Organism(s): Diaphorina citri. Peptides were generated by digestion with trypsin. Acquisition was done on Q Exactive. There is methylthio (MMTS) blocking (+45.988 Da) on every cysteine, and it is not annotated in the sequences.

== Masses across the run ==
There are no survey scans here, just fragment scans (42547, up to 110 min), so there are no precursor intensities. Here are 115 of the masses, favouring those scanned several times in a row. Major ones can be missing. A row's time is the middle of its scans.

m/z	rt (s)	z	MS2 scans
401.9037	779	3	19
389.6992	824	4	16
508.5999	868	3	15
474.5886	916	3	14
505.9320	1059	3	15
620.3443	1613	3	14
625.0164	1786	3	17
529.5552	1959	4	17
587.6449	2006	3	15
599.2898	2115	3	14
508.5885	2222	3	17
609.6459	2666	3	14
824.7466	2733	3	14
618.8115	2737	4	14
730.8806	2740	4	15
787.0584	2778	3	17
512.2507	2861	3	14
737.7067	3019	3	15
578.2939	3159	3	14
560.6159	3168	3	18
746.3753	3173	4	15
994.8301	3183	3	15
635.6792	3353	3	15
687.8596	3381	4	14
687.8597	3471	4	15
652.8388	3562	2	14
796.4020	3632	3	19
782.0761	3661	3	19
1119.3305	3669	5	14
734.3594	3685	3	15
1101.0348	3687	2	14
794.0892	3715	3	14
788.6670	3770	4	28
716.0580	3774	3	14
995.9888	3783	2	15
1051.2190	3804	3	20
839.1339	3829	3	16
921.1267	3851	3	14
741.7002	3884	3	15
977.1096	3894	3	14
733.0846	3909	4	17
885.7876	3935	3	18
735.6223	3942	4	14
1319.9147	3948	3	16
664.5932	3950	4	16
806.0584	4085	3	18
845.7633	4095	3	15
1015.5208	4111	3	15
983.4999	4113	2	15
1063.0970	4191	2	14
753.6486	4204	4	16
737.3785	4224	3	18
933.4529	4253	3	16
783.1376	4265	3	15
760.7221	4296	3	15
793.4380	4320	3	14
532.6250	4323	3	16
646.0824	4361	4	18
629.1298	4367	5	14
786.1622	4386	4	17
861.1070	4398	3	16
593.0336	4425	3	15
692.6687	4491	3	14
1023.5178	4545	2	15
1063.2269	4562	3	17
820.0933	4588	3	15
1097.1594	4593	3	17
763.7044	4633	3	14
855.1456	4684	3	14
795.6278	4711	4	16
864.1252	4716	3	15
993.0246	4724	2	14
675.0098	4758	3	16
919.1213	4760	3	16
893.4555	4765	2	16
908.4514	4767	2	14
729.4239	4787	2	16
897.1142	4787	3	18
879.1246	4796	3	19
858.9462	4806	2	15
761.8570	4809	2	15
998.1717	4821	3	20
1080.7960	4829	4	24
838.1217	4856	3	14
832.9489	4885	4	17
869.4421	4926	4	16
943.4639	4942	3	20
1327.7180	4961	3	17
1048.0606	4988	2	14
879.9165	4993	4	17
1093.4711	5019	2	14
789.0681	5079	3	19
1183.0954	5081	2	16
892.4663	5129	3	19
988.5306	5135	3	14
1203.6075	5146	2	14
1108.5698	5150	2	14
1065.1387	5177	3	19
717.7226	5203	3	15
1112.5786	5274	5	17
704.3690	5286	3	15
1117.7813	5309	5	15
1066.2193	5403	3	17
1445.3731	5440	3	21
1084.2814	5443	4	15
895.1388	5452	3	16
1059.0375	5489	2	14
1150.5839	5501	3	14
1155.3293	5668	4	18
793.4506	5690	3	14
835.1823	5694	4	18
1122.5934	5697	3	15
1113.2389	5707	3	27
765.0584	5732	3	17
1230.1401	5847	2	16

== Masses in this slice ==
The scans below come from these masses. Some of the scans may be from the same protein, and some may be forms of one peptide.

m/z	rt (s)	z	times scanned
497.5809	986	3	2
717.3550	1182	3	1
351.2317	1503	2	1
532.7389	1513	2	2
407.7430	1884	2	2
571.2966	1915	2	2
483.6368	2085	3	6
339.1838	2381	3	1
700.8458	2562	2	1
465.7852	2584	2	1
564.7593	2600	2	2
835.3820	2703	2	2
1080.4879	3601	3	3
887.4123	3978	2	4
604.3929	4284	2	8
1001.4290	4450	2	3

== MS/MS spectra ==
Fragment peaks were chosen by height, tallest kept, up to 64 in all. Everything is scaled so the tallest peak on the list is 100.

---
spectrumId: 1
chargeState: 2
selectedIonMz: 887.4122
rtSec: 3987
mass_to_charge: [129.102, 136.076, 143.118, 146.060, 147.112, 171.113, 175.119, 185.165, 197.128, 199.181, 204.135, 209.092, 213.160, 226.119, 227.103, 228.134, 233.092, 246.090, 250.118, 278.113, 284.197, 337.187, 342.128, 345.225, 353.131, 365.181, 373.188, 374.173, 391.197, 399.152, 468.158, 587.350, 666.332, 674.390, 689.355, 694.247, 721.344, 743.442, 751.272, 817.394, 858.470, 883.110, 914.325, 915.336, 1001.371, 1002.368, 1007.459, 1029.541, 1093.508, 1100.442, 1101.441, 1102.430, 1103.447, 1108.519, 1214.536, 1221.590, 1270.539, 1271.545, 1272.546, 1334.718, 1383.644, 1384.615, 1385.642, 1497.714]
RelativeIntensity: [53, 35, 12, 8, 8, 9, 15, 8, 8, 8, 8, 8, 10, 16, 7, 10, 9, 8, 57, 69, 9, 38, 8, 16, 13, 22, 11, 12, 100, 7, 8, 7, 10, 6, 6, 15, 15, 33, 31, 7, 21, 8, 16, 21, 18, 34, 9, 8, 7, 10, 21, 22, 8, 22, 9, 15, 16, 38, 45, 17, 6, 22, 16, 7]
Identified fragments: 147.11 = y(1) +K, 204.14 = y(2) +G, 353.13 = y(3) +C, 468.16 = y(4) +D, 694.25 = y(6) +PE, 751.27 = y(7) +G, 914.33 = y(8) +Y, 1001.37 = y(9) +S, 1100.44 = y(10) +V, 1270.54 = y(12) +GL, 1383.64 = y(13) +I, 278.11 = b(2) +NY, 391.20 = b(3) +L, 674.39 = b(6) +IGL, 129.10 = y(1)-H2O, 373.19 = b(3)-H2O, 374.17 = b(3)-NH3, 250.12 = a(2), 284.20 = int LIG, 342.13 = int PED, 399.15 = int GPED, 136.08 = immonium Y
Sequence: NYLIGLVSYGPEDCGK (prob. 99%)

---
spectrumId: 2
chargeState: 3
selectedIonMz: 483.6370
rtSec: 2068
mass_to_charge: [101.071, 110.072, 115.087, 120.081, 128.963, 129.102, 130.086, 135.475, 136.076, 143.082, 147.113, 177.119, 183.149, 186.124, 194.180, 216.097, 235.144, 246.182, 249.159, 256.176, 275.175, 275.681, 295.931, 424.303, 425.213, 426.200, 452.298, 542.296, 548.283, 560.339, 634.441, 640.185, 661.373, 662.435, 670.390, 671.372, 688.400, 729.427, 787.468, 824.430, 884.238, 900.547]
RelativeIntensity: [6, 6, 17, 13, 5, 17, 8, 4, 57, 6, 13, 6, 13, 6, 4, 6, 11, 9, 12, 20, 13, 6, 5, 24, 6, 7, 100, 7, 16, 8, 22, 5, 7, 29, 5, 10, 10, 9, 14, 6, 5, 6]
Identified fragments: 147.11 = y(1) +K, 900.55 = y(8), 275.18 = b(5)^2, 129.10 = y(1)-H2O, 130.09 = y(1)-NH3, 101.07 = immonium Q, 110.07 = immonium H
Sequence: KAVLHGVKVLQEK (prob. 50%); another sequence or form (prob. 50%)

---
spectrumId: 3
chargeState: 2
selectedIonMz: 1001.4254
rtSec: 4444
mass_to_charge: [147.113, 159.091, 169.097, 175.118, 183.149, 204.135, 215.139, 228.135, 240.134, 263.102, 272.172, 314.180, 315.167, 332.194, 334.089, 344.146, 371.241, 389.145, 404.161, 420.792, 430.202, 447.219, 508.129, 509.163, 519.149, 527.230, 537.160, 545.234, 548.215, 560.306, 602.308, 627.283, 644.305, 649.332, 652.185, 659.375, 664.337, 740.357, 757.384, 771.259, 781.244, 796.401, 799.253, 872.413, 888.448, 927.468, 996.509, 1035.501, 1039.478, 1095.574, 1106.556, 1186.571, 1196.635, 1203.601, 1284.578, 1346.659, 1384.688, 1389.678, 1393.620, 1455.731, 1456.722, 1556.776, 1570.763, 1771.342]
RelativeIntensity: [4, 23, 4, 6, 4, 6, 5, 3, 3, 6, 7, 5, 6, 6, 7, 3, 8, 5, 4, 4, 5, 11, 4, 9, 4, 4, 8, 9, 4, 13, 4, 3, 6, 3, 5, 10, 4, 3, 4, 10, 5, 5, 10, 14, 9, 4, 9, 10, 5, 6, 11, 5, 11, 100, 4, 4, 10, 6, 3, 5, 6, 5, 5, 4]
Identified fragments: 147.11 = y(1) +K, 204.14 = y(2) +G, 332.19 = y(3) +Q, 447.22 = y(4) +D, 560.31 = y(5) +L, 659.38 = y(6) +V, 888.45 = y(8) +ND, 1035.50 = y(9) +F, 1106.56 = y(10) +A, 1203.60 = y(11) +P, 602.31 = y(11)^2, 1389.68 = y(12) +W, 263.10 = b(2) +FD, 799.25 = b(7), 314.18 = y(3)-H2O, 315.17 = y(3)-NH3, 757.38 = y(7)-NH3, 1186.57 = y(11)-NH3, 389.15 = b(4)-H2O, 781.24 = b(7)-H2O, 771.26 = a(7), 169.10 = int PA, 545.23 = int PAFND, 644.31 = int PAFNDV, 159.09 = immonium W
Sequence: FDSGCGWPAFNDVLDQGK (prob. 99%)

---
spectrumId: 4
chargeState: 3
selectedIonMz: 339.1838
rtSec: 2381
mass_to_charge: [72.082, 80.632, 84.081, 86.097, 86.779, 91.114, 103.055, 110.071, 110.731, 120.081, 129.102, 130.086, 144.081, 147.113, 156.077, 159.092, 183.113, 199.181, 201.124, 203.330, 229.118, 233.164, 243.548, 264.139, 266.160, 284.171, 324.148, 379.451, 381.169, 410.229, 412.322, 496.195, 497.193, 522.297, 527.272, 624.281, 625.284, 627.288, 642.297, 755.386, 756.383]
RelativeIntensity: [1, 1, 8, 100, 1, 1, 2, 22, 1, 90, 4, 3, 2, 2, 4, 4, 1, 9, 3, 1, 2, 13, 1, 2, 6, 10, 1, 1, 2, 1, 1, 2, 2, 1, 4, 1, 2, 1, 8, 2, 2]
Identified fragments: 147.11 = y(1) +K, 284.17 = y(2) +H, 527.27 = y(4) +GW, 264.14 = y(4)^2, 642.30 = y(5) +D, 755.39 = y(6) +I, 129.10 = y(1)-H2O, 130.09 = y(1)-NH3, 266.16 = y(2)-H2O, 624.28 = y(5)-H2O, 233.16 = a(2), 201.12 = int ID-CO, 229.12 = int ID, 381.17 = int GWH, 496.20 = int DGWH, 84.08 = immonium K-NH3, 86.10 = immonium L/I, 110.07 = immonium H, 120.08 = immonium F, 159.09 = immonium W
Sequence: FIIDGWHK (prob. 99%)

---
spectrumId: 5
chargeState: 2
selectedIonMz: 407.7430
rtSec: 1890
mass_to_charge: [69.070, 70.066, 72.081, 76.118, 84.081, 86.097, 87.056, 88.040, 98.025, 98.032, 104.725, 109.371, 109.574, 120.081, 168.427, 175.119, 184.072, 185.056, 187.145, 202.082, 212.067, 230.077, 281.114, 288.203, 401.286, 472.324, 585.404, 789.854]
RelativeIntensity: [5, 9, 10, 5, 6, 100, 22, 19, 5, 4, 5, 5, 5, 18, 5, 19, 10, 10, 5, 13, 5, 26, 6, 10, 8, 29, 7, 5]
Identified fragments: 175.12 = y(1) +R, 288.20 = y(2) +L, 401.29 = y(3) +L, 472.32 = y(4) +A, 585.40 = y(5) +I, 230.08 = b(2) +ND, 212.07 = b(2)-H2O, 87.06 = a(1), 202.08 = a(2), 86.10 = immonium L/I, 88.04 = immonium D
Sequence: NDIALLR (prob. 99%)

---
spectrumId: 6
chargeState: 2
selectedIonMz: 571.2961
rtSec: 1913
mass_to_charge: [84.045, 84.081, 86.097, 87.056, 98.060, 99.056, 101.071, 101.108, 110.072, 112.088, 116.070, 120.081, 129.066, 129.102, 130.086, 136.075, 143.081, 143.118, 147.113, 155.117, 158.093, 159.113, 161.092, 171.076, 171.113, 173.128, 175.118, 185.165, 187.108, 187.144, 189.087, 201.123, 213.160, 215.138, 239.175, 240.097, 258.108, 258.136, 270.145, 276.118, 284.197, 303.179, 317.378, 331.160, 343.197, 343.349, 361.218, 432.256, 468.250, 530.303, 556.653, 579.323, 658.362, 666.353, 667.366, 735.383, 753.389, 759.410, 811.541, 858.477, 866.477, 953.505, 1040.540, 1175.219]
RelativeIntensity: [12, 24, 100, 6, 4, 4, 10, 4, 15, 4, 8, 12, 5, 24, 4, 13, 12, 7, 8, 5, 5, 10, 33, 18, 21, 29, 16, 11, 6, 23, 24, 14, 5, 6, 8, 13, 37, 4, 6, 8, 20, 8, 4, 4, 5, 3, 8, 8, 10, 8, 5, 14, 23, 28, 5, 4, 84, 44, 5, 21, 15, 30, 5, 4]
Identified fragments: 175.12 = y(1) +R, 361.22 = y(3) +SV, 432.26 = y(4) +A, 579.32 = y(5) +F, 666.35 = y(6) +S, 753.39 = y(7) +S, 866.48 = y(8) +I, 953.51 = y(9) +S, 1040.54 = y(10) +S, 189.09 = b(2) +TS, 276.12 = b(3) +S, 158.09 = y(1)-NH3, 735.38 = y(7)-H2O, 468.25 = y(9)-H2O^2, 171.08 = b(2)-H2O, 258.11 = b(3)-H2O, 161.09 = a(2), 159.11 = int SV-CO, 173.13 = int SI-CO, 187.11 = int SV, 201.12 = int SI, 86.10 = immonium L/I, 112.09 = immonium R-NH3, 120.08 = immonium F
Sequence: TSSISSFASVR (prob. 99%)

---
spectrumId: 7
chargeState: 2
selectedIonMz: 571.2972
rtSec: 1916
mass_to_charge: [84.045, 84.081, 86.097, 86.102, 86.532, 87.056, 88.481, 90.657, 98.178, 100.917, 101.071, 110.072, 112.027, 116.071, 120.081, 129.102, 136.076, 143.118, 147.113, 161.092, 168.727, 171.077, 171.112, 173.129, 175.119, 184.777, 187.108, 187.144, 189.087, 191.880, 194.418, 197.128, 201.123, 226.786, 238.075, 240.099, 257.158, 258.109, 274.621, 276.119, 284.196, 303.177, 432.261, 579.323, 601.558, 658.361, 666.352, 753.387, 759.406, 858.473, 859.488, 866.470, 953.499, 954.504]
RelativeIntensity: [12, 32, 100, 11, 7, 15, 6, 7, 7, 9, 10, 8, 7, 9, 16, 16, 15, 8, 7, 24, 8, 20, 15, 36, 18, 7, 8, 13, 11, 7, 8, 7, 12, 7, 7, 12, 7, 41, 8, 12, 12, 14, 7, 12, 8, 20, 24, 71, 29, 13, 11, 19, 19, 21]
The same precursor as scan 6 and at about the same time. Shared peaks include scan 6's b(3), y(1), y(4), y(5), y(6), y(7), y(8) and y(9).
Identified fragments: 175.12 = y(1) +R, 432.26 = y(4) +ASV, 579.32 = y(5) +F, 666.35 = y(6) +S, 753.39 = y(7) +S, 866.47 = y(8) +I, 953.50 = y(9) +S, 189.09 = b(2) +TS, 276.12 = b(3) +S, 257.16 = y(2)-NH3, 171.08 = b(2)-H2O, 258.11 = b(3)-H2O, 161.09 = a(2), 173.13 = int SI-CO, 187.11 = int SV, 201.12 = int SI, 86.10 = immonium L/I, 120.08 = immonium F, 954.50 = y(9) isotope
Sequence: TSSISSFASVR (prob. 99%)

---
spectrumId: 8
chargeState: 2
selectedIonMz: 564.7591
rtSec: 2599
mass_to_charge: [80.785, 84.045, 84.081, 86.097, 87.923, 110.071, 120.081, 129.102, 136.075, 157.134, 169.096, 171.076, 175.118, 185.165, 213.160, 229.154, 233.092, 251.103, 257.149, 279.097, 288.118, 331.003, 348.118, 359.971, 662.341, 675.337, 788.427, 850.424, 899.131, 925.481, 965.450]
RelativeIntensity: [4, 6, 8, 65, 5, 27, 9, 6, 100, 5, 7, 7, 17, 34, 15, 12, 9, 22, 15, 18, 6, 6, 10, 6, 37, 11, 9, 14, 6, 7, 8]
Identified fragments: no assignments
Sequence: no peptide assigned

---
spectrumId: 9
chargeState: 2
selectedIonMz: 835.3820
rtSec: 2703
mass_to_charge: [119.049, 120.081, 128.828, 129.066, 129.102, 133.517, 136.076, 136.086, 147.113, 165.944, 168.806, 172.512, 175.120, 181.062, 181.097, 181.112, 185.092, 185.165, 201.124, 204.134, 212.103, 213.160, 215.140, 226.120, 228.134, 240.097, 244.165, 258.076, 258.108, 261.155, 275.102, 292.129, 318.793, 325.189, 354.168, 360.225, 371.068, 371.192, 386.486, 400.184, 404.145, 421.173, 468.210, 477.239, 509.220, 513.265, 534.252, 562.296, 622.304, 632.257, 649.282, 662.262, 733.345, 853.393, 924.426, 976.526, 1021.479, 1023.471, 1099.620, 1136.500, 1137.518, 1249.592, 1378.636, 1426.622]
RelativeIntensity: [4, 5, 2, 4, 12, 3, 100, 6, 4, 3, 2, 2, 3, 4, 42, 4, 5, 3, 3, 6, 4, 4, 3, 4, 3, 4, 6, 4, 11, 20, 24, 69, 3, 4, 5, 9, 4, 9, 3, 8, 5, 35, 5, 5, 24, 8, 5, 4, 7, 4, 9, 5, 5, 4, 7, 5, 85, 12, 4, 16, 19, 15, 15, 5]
Identified fragments: 147.11 = y(1) +K, 204.13 = y(2) +G, 261.16 = y(3) +G, 360.23 = y(4) +V, 509.22 = y(5) +C, 622.30 = y(6) +I, 924.43 = y(9) +SSQ, 1021.48 = y(10) +P, 1136.50 = y(11) +D, 1249.59 = y(12) +L, 1378.64 = y(13) +E, 292.13 = b(2) +YQ, 421.17 = b(3) +E, 534.25 = b(4) +L, 649.28 = b(5) +D, 129.10 = y(1)-H2O, 275.10 = b(2)-NH3, 404.15 = b(3)-NH3, 632.26 = b(5)-NH3, 185.09 = int PS, 240.10 = int QE-H2O, 258.11 = int QE, 371.19 = int QEL, 400.18 = int PSSQ, 513.27 = int PSSQI, 662.26 = int PSSQIC, 136.08 = immonium Y
Sequence: YQELDPSSQICVGGK (prob. 99%)

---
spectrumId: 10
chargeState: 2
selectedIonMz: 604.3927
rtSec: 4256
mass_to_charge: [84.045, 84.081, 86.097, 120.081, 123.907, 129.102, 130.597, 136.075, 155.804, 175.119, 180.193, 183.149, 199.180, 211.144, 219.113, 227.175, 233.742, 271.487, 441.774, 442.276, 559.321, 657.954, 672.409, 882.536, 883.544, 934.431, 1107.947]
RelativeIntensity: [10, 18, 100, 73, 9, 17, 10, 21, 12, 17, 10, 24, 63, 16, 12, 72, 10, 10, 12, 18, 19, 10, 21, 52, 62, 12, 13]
Identified fragments: 175.12 = y(1) +R, 559.32 = y(5), 672.41 = y(6) +L, 882.54 = y(8) +PL, 441.77 = y(8)^2, 227.18 = b(2) +LL, 199.18 = a(2), 183.15 = int PL-CO, 211.14 = int PL, 84.05 = immonium E-H2O, 86.10 = immonium L/I
Sequence: LLVPLLAEAIR (prob. 99%)

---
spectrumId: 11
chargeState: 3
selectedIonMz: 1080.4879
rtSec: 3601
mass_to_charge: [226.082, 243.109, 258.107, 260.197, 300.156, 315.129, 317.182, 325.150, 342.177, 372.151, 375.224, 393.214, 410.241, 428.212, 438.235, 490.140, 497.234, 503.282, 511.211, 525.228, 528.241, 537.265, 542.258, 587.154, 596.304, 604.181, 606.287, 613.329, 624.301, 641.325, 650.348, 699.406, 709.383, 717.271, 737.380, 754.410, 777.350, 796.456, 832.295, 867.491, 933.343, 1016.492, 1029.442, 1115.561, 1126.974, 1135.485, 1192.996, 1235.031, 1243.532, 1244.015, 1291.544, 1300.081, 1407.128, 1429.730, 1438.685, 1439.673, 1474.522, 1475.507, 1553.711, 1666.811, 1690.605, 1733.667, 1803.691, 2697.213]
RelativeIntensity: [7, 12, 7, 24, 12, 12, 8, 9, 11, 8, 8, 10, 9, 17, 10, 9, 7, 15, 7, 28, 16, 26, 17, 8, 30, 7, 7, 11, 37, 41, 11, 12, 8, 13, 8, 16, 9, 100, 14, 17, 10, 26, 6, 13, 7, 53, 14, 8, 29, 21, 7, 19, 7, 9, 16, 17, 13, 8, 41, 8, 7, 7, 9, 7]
Identified fragments: 260.20 = y(2) +IK, 375.22 = y(3) +D, 503.28 = y(4) +Q, 699.41 = y(6) +PV, 796.46 = y(7) +P, 867.49 = y(8) +A, 1016.49 = y(9) +C, 1115.56 = y(10) +V, 1438.69 = y(13) +GHE, 1553.71 = y(14) +N[Deamidated], 777.35 = y(14)^2, 1666.81 = y(15) +I, 1029.44 = y(18)^2 +CQN, 1135.49 = y(20)^2 +PD, 1193.00 = y(21)^2 +D, 1243.53 = y(22)^2 +T, 1300.08 = y(23)^2 +I, 300.16 = b(3) +LGE, 428.21 = b(4) +Q, 542.26 = b(5) +N, 641.33 = b(6) +V, 754.41 = b(7) +I, 1126.97 = y(20)-NH3^2, 1235.03 = y(22)-NH3^2, 1291.54 = y(23)-NH3^2, 525.23 = b(5)-NH3, 624.30 = b(6)-NH3, 737.38 = b(7)-NH3, 613.33 = a(6), 243.11 = int QN, 258.11 = int EQ, 315.13 = int GEQ, 342.18 = int QNV, 372.15 = int EQN, 490.14 = int PDCQ, 537.27 = int PPVQD, 604.18 = int PDCQN, 650.35 = int PPVQDI, 717.27 = int PDCQNI
Sequence: LGEQNVITDPDCQNIN[Deamidated]GHEVCAPPVQDIK (prob. 95%)

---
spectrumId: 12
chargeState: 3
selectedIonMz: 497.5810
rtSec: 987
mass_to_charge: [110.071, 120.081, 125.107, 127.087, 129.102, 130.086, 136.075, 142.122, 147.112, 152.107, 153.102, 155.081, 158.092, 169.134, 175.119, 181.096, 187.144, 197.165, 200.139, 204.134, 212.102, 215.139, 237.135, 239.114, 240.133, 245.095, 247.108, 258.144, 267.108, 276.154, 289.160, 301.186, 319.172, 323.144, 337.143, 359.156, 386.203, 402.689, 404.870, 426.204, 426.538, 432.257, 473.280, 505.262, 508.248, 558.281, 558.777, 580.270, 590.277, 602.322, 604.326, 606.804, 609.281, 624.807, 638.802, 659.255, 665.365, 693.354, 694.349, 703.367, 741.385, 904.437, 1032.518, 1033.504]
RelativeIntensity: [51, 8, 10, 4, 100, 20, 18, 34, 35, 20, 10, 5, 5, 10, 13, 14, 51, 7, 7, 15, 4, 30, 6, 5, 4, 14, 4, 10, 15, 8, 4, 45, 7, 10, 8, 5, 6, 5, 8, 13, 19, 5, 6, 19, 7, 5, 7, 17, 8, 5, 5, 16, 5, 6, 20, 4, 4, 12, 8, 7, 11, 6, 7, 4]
Identified fragments: 147.11 = y(1) +K, 276.15 = y(2) +E, 505.26 = y(4) +TQ, 604.33 = y(5) +V, 741.39 = y(6) +H, 904.44 = y(7) +Y, 1032.52 = y(8) +Q, 590.28 = y(9)^2 +M[Oxidation], 638.80 = y(10)^2 +P, 426.20 = y(10)^3, 215.14 = b(2) +LT, 129.10 = y(1)-H2O, 130.09 = y(1)-NH3, 258.14 = y(2)-H2O, 386.20 = y(3)-H2O, 508.25 = y(8)-NH3^2, 606.80 = y(10)-CH4SO^2, 187.14 = a(2), 359.16 = int TQE, 110.07 = immonium H, 136.08 = immonium Y, 426.54 = y(10)^3 isotope
Sequence: LTPM[Oxidation]QYHVTQEK (prob. 99%)

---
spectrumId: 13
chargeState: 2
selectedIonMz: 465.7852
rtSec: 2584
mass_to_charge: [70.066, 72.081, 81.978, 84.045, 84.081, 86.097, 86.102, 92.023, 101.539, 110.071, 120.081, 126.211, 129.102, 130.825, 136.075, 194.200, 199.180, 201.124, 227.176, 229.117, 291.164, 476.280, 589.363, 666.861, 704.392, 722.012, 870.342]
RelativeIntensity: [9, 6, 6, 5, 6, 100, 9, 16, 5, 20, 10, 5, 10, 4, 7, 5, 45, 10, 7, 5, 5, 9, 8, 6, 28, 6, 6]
Identified fragments: 476.28 = y(4), 589.36 = y(5) +L, 704.39 = y(6) +D, 227.18 = b(2) +LI, 199.18 = a(2), 201.12 = int LS, 229.12 = int ID, 86.10 = immonium L/I
Sequence: LIDLTLSR (prob. 90%)

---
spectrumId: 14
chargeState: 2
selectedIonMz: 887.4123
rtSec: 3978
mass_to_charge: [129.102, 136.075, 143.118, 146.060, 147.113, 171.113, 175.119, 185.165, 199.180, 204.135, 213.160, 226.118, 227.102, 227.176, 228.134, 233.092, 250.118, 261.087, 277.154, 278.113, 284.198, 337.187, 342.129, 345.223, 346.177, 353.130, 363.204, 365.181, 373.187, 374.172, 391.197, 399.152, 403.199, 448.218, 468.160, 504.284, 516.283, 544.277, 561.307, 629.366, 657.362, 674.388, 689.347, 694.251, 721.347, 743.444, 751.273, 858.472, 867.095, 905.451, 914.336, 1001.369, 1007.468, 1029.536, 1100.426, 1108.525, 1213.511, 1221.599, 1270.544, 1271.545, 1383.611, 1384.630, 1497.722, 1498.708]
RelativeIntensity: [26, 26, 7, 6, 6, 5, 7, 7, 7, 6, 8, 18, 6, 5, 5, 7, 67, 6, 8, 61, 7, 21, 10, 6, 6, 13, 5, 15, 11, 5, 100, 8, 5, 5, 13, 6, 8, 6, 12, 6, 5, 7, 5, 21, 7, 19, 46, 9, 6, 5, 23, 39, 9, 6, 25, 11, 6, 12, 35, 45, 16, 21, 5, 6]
The same precursor as scan 1 and at about the same time. Recurring here: that scan's y(3), y(4), y(6), y(7), y(8), y(9), y(10) and y(12).
Identified fragments: 147.11 = y(1) +K, 204.14 = y(2) +G, 353.13 = y(3) +C, 468.16 = y(4) +D, 694.25 = y(6) +PE, 751.27 = y(7) +G, 914.34 = y(8) +Y, 1001.37 = y(9) +S, 1100.43 = y(10) +V, 1213.51 = y(11) +L, 1270.54 = y(12) +G, 1383.61 = y(13) +I, 278.11 = b(2) +NY, 391.20 = b(3) +L, 504.28 = b(4) +I, 561.31 = b(5) +G, 674.39 = b(6) +L, 129.10 = y(1)-H2O, 261.09 = b(2)-NH3, 373.19 = b(3)-H2O, 374.17 = b(3)-NH3, 544.28 = b(5)-NH3, 657.36 = b(6)-NH3, 250.12 = a(2), 363.20 = a(3), 143.12 = int IG-CO, 171.11 = int IG, 185.17 = int LV-CO, 199.18 = int LI-CO, 213.16 = int LV, 227.10 = int PE, 227.18 = int LI, 277.15 = int YL, 284.20 = int LIG, 342.13 = int PED, 399.15 = int GPED, 136.08 = immonium Y, 1271.55 = y(12) isotope
Sequence: NYLIGLVSYGPEDCGK (prob. 99%)

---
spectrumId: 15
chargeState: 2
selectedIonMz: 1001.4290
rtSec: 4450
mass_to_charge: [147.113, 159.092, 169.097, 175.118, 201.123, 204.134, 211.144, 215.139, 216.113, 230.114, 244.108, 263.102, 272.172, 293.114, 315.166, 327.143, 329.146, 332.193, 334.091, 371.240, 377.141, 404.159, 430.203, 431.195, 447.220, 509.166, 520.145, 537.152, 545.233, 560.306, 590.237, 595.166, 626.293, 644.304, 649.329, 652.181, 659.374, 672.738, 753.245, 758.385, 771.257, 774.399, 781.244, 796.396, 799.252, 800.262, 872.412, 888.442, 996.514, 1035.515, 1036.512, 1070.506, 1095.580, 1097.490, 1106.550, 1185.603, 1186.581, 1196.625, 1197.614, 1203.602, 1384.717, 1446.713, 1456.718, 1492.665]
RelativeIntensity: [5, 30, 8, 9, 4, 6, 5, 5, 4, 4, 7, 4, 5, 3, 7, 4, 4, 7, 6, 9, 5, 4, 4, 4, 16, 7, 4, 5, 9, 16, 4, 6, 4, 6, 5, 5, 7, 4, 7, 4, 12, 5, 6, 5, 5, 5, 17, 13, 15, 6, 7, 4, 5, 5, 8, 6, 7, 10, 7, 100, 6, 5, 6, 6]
The same precursor as scan 3 and at about the same time. The peaks in common include scan 3's y(3), y(4), y(5), y(6), y(8), y(9), y(10) and y(11).
Identified fragments: 147.11 = y(1) +K, 204.13 = y(2) +G, 332.19 = y(3) +Q, 447.22 = y(4) +D, 560.31 = y(5) +L, 659.37 = y(6) +V, 774.40 = y(7) +D, 888.44 = y(8) +N, 1035.52 = y(9) +F, 1106.55 = y(10) +A, 1203.60 = y(11) +P, 1446.71 = y(13) +GW, 263.10 = b(2) +FD, 799.25 = b(7), 315.17 = y(3)-NH3, 1186.58 = y(11)-NH3, 595.17 = b(6)-H2O, 781.24 = b(7)-H2O, 771.26 = a(7), 169.10 = int PA, 216.11 = int GW-CO, 244.11 = int GW, 329.15 = int NDV, 545.23 = int PAFND, 644.30 = int PAFNDV, 159.09 = immonium W, 1036.51 = y(9) isotope
Sequence: FDSGCGWPAFNDVLDQGK (prob. 99%)

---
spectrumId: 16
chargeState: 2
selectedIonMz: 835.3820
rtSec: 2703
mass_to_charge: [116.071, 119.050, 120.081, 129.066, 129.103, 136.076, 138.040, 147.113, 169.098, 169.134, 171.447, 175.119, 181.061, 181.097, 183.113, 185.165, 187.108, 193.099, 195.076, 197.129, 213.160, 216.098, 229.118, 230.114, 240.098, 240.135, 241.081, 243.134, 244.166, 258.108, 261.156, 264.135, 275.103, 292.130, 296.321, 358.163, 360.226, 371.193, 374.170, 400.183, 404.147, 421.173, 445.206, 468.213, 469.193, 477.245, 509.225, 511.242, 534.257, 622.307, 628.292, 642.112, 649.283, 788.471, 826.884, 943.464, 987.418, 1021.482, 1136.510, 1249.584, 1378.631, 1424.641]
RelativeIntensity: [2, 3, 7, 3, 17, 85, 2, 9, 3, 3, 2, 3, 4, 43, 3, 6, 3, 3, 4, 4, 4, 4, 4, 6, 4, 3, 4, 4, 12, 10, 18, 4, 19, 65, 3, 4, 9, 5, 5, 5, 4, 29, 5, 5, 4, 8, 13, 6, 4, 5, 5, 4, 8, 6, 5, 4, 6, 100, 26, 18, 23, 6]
Same precursor as scan 9 and at about the same time. The peaks in common include that scan's y(3), y(4), y(5), y(6), y(10), y(11), y(12) and y(13).
Identified fragments: 147.11 = y(1) +K, 261.16 = y(3) +GG, 360.23 = y(4) +V, 509.23 = y(5) +C, 622.31 = y(6) +I, 1021.48 = y(10), 511.24 = y(10)^2, 1136.51 = y(11) +D, 1249.58 = y(12) +L, 1378.63 = y(13) +E, 292.13 = b(2) +YQ, 421.17 = b(3) +E, 534.26 = b(4) +L, 649.28 = b(5) +D, 129.10 = y(1)-H2O, 187.11 = y(2)-NH3, 275.10 = b(2)-NH3, 404.15 = b(3)-NH3, 264.14 = a(2), 216.10 = int SQ, 229.12 = int LD, 230.11 = int QE-CO, 240.10 = int QE-H2O, 243.13 = int EL, 258.11 = int QE, 358.16 = int ELD, 371.19 = int QEL, 400.18 = int PSSQ, 136.08 = immonium Y
Sequence: YQELDPSSQICVGGK (prob. 99%)

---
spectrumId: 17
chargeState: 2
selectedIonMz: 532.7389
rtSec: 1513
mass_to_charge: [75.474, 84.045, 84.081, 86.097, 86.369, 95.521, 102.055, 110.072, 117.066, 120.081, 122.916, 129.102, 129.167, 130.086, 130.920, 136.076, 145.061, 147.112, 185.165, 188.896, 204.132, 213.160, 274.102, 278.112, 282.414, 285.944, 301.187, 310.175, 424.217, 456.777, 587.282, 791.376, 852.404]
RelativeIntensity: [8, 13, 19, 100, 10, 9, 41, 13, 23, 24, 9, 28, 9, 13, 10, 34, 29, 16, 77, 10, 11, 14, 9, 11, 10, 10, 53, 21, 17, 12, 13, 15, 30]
Identified fragments: 147.11 = y(1) +K, 310.18 = y(2) +Y, 424.22 = y(3) +N, 587.28 = y(4) +Y, 791.38 = y(6) +GF, 145.06 = b(2) +SG, 274.10 = b(3) +E, 129.10 = y(1)-H2O, 130.09 = y(1)-NH3, 117.07 = a(2), 84.05 = immonium E-H2O, 84.08 = immonium K-NH3, 102.06 = immonium E, 120.08 = immonium F, 136.08 = immonium Y
Sequence: SGEGFYNYK (prob. 99%)

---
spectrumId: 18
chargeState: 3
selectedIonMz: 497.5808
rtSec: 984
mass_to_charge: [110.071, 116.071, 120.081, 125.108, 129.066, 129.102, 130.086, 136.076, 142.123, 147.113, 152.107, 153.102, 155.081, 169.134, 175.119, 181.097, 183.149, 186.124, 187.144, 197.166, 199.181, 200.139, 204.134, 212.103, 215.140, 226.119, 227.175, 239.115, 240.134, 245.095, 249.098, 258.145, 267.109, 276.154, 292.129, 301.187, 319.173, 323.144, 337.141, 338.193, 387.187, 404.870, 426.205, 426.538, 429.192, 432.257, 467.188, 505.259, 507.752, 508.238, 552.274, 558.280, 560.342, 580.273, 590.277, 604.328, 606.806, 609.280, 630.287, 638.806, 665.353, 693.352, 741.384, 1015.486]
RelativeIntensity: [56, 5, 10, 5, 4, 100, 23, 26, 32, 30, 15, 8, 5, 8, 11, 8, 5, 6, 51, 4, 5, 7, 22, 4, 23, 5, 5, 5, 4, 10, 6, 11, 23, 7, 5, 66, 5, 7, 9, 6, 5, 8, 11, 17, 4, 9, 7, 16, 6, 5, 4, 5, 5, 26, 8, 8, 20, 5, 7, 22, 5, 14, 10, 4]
Same precursor as scan 12 and at about the same time. The peaks in common include scan 12's y(1), y(2), y(4), y(5), y(6), y(9)^2, y(10)^2 and y(10)^3.
Identified fragments: 147.11 = y(1) +K, 276.15 = y(2) +E, 505.26 = y(4) +TQ, 604.33 = y(5) +V, 741.38 = y(6) +H, 590.28 = y(9)^2 +M[Oxidation]QY, 638.81 = y(10)^2 +P, 426.21 = y(10)^3, 215.14 = b(2) +LT, 129.10 = y(1)-H2O, 130.09 = y(1)-NH3, 258.15 = y(2)-H2O, 387.19 = y(3)-NH3, 1015.49 = y(8)-NH3, 507.75 = y(8)-H2O^2, 508.24 = y(8)-NH3^2, 558.28 = y(9)-CH4SO^2, 606.81 = y(10)-CH4SO^2, 630.29 = y(10)-NH3^2, 187.14 = a(2), 110.07 = immonium H, 136.08 = immonium Y, 426.54 = y(10)^3 isotope
Sequence: LTPM[Oxidation]QYHVTQEK (prob. 99%)

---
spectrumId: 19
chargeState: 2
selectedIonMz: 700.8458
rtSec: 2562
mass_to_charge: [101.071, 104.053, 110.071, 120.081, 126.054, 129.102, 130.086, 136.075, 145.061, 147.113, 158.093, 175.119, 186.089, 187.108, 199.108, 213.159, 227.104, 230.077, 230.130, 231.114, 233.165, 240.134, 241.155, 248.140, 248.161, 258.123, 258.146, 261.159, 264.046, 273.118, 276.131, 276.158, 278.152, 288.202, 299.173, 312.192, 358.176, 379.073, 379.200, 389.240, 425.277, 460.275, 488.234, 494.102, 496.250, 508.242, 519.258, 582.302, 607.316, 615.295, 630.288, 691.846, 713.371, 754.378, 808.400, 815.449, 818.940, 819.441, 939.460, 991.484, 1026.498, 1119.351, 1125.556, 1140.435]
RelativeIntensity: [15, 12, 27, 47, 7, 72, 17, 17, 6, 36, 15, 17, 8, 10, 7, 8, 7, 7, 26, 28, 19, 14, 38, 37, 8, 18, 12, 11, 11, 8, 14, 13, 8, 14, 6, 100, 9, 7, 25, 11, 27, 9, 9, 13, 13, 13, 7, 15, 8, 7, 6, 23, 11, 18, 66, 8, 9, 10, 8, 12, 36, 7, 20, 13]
Identified fragments: 147.11 = y(1) +K, 278.15 = y(2) +M, 379.20 = y(3) +T, 508.24 = y(4) +E, 607.32 = y(5) +V, 754.38 = y(6) +F, 939.46 = y(8) +GQ, 1026.50 = y(9) +S, 1125.56 = y(10) +V, 276.13 = b(2) +QF, 519.26 = b(5) +VSG, 129.10 = y(1)-H2O, 130.09 = y(1)-NH3, 258.12 = b(2)-H2O, 358.18 = b(3)-NH3, 630.29 = b(6)-NH3, 101.07 = a(1), 248.14 = a(2), 691.85 = p-H2O^2, 273.12 = int SGQ, 104.05 = immonium M, 120.08 = immonium F
Sequence: QFVSGQFVETMK (prob. 99%)

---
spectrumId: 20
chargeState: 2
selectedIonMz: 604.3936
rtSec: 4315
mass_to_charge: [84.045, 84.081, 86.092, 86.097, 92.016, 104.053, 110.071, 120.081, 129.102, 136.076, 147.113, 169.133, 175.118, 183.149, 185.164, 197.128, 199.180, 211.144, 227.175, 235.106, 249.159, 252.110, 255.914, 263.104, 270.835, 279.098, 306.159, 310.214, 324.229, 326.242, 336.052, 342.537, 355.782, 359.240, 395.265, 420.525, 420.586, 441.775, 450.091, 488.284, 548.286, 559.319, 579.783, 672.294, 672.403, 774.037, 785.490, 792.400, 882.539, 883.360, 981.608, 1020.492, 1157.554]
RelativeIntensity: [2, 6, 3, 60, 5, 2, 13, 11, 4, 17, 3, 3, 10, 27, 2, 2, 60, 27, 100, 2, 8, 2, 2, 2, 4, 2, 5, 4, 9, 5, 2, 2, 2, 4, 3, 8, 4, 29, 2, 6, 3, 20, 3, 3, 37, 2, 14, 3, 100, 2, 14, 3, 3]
Same precursor as scan 10. The peaks in common include scan 10's b(2), y(1), y(5), y(6), y(8) and y(8)^2.
Identified fragments: 175.12 = y(1) +R, 359.24 = y(3) +AI, 488.28 = y(4) +E, 559.32 = y(5) +A, 672.40 = y(6) +L, 785.49 = y(7) +L, 882.54 = y(8) +P, 441.78 = y(8)^2, 981.61 = y(9) +V, 227.18 = b(2) +LL, 326.24 = b(3) +V, 199.18 = a(2), 169.13 = int VP-CO, 183.15 = int PL-CO, 197.13 = int VP, 211.14 = int PL, 310.21 = int LVP, 324.23 = int PLL, 395.27 = int PLLA, 84.05 = immonium E-H2O, 86.10 = immonium L/I
Sequence: LLVPLLAEAIR (prob. 99%)

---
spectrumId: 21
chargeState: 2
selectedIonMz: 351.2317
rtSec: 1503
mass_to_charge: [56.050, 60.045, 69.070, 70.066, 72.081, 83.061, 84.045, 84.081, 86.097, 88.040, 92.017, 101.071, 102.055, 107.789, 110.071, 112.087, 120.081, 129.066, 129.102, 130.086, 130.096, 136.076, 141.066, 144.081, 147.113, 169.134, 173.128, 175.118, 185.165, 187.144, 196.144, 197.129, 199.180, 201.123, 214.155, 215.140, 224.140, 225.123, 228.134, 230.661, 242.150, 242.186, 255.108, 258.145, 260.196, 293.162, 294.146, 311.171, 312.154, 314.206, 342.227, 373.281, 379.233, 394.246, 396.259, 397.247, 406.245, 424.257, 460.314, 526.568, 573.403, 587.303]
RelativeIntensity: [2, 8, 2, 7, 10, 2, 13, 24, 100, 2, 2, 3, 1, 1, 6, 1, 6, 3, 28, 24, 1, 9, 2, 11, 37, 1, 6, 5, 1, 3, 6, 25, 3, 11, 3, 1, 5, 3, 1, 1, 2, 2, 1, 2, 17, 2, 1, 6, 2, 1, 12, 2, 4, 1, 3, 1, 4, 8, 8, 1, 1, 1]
Identified fragments: 147.11 = y(1) +K, 260.20 = y(2) +L, 373.28 = y(3) +L, 460.31 = y(4) +S, 230.66 = y(4)^2, 573.40 = y(5) +L, 129.07 = b(2) +AG, 242.15 = b(3) +L, 129.10 = y(1)-H2O, 130.09 = y(1)-NH3, 242.19 = y(2)-H2O, 224.14 = b(3)-H2O, 311.17 = b(4)-H2O, 424.26 = b(5)-H2O, 101.07 = a(2), 214.16 = a(3), 342.23 = p-H2O^2, 173.13 = int LS-CO, 201.12 = int LS, 258.15 = int GLS, 314.21 = int LSL, 60.05 = immonium S, 84.08 = immonium K-NH3, 86.10 = immonium L/I
Sequence: AGLSLLK (prob. 95%)

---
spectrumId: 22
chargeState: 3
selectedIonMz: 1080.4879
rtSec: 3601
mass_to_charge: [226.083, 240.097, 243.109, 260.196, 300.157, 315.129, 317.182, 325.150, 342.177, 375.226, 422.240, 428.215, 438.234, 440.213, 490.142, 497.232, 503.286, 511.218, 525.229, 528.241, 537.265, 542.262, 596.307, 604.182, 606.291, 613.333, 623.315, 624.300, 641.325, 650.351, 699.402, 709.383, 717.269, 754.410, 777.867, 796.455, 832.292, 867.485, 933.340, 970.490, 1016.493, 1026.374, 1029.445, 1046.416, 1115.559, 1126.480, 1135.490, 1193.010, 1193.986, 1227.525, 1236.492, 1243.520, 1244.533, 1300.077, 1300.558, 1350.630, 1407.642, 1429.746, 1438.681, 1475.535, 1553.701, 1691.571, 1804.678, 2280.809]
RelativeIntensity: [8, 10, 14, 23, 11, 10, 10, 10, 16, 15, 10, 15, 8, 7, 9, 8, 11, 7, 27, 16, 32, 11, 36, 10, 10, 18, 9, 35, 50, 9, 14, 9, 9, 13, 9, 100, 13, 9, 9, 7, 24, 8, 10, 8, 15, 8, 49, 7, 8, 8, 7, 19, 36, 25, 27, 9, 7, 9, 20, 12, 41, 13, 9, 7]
Same precursor as scan 11 and at about the same time. Recurring here: scan 11's y(10), y(13), y(14), y(18)^2, y(20)^2, y(21)^2, y(22)^2 and y(23)^2.
Identified fragments: 260.20 = y(2) +IK, 375.23 = y(3) +D, 503.29 = y(4) +Q, 699.40 = y(6) +PV, 796.46 = y(7) +P, 867.49 = y(8) +A, 1016.49 = y(9) +C, 1115.56 = y(10) +V, 1438.68 = y(13) +GHE, 1553.70 = y(14) +N[Deamidated], 1029.45 = y(18)^2, 1135.49 = y(20)^2 +PD, 1193.01 = y(21)^2 +D, 1243.52 = y(22)^2 +T, 1300.08 = y(23)^2 +I, 300.16 = b(3) +LGE, 428.22 = b(4) +Q, 542.26 = b(5) +N, 641.33 = b(6) +V, 754.41 = b(7) +I, 970.49 = b(9) +TD, 1126.48 = y(20)-H2O^2, 525.23 = b(5)-NH3, 623.32 = b(6)-H2O, 624.30 = b(6)-NH3, 613.33 = a(6), 243.11 = int QN, 315.13 = int GEQ, 342.18 = int QNV, 422.24 = int PPVQ, 440.21 = int PVQD, 490.14 = int PDCQ, 537.27 = int PPVQD, 604.18 = int PDCQN, 650.35 = int PPVQDI, 717.27 = int PDCQNI
Sequence: LGEQNVITDPDCQNIN[Deamidated]GHEVCAPPVQDIK (prob. 98%)

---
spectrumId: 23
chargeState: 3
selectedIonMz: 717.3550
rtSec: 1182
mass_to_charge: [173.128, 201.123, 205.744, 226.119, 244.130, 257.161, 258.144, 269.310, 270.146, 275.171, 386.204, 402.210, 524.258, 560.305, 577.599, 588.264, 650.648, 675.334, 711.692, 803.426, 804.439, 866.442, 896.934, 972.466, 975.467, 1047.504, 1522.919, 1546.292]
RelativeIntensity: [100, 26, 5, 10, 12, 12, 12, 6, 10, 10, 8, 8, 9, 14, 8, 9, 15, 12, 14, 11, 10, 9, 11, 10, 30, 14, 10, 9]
Identified fragments: 275.17 = y(2) +QK, 560.31 = y(5) +GVE, 675.33 = y(6) +D, 803.43 = y(7) +K, 402.21 = y(7)^2, 1047.50 = y(9) +ED, 524.26 = y(9)^2, 975.47 = y(18)^2, 650.65 = y(18)^3, 201.12 = b(2) +SI, 257.16 = y(2)-H2O, 258.14 = y(2)-NH3, 386.20 = y(3)-H2O, 270.15 = b(3)-H2O, 972.47 = b(10)-H2O, 173.13 = a(2), 244.13 = int DK
Sequence: SISADKADTTIEDKDGVEQK (prob. 90%)

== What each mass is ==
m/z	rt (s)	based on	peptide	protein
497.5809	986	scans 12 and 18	LTPM[Oxidation]QYHVTQEK	Peptide-methionine (R)-S-oxide reductase (A0A1S3DK83)
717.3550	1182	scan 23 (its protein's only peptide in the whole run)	SISADKADTTIEDKDGVEQK	Uncharacterized protein LOC103509596 (A0A3Q0ITT6) (rests on one peptide)
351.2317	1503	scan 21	AGLSLLK	Geranylgeranyl transferase type-1 subunit beta (A0A1S4EJP8)
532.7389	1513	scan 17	SGEGFYNYK	3-hydroxyacyl-CoA dehydrogenase (A0A1S4EJ38)
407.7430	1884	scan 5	NDIALLR	CLIP domain-containing serine protease 2-like isoform X1 (A0A3Q0JAT2)
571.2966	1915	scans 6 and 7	TSSISSFASVR	CLIP domain-containing serine protease 2-like isoform X1 (A0A3Q0JAT2)
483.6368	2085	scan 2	KAVLHGVKVLQEK (only a guess)	Geranylgeranyl transferase type-1 subunit beta (A0A1S4EJP8), if the peptide is right
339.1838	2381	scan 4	FIIDGWHK	3-hydroxyacyl-CoA dehydrogenase (A0A1S4EJ38)
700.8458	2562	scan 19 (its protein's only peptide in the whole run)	QFVSGQFVETMK	Uncharacterized protein LOC113466743 (A0A3Q0IV15) (rests on one peptide)
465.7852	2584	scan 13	LIDLTLSR	3-hydroxyacyl-CoA dehydrogenase (A0A1S4EJ38)
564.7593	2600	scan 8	no label	-
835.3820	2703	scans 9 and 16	YQELDPSSQICVGGK	CLIP domain-containing serine protease 2-like isoform X1 (A0A3Q0JAT2)
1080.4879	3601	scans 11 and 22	LGEQNVITDPDCQNIN[Deamidated]GHEVCAPPVQDIK	CLIP domain-containing serine protease 2-like isoform X1 (A0A3Q0JAT2)
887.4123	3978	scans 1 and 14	NYLIGLVSYGPEDCGK	a variant or close relative of CLIP domain-containing serine protease 2-like isoform X1 (A0A3Q0JAT2)
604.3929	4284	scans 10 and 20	LLVPLLAEAIR	3-hydroxyacyl-CoA dehydrogenase (A0A1S4EJ38)
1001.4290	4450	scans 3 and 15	FDSGCGWPAFNDVLDQGK	Peptide-methionine (R)-S-oxide reductase (A0A1S3DK83)

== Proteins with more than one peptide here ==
- Scans 1, 5, 6, 7, 9, 11, 14, 16 and 22: 5 peptides of CLIP domain-containing serine protease 2-like isoform X1 (LOC103515258, A0A3Q0JAT2) or of its close relatives.
- Scans 3, 12, 15 and 18: 2 peptides of Peptide-methionine (R)-S-oxide reductase (LOC103519408, A0A1S3DK83). These scans cover residues 80-91 and 126-143 of its 166 residues.
- Scans 4, 10, 13, 17 and 20: 4 peptides of 3-hydroxyacyl-CoA dehydrogenase (LOC103515549, A0A1S4EJ38). These scans cover residues 82-89, 212-222, 262-269 and 296-304 of its 305 residues.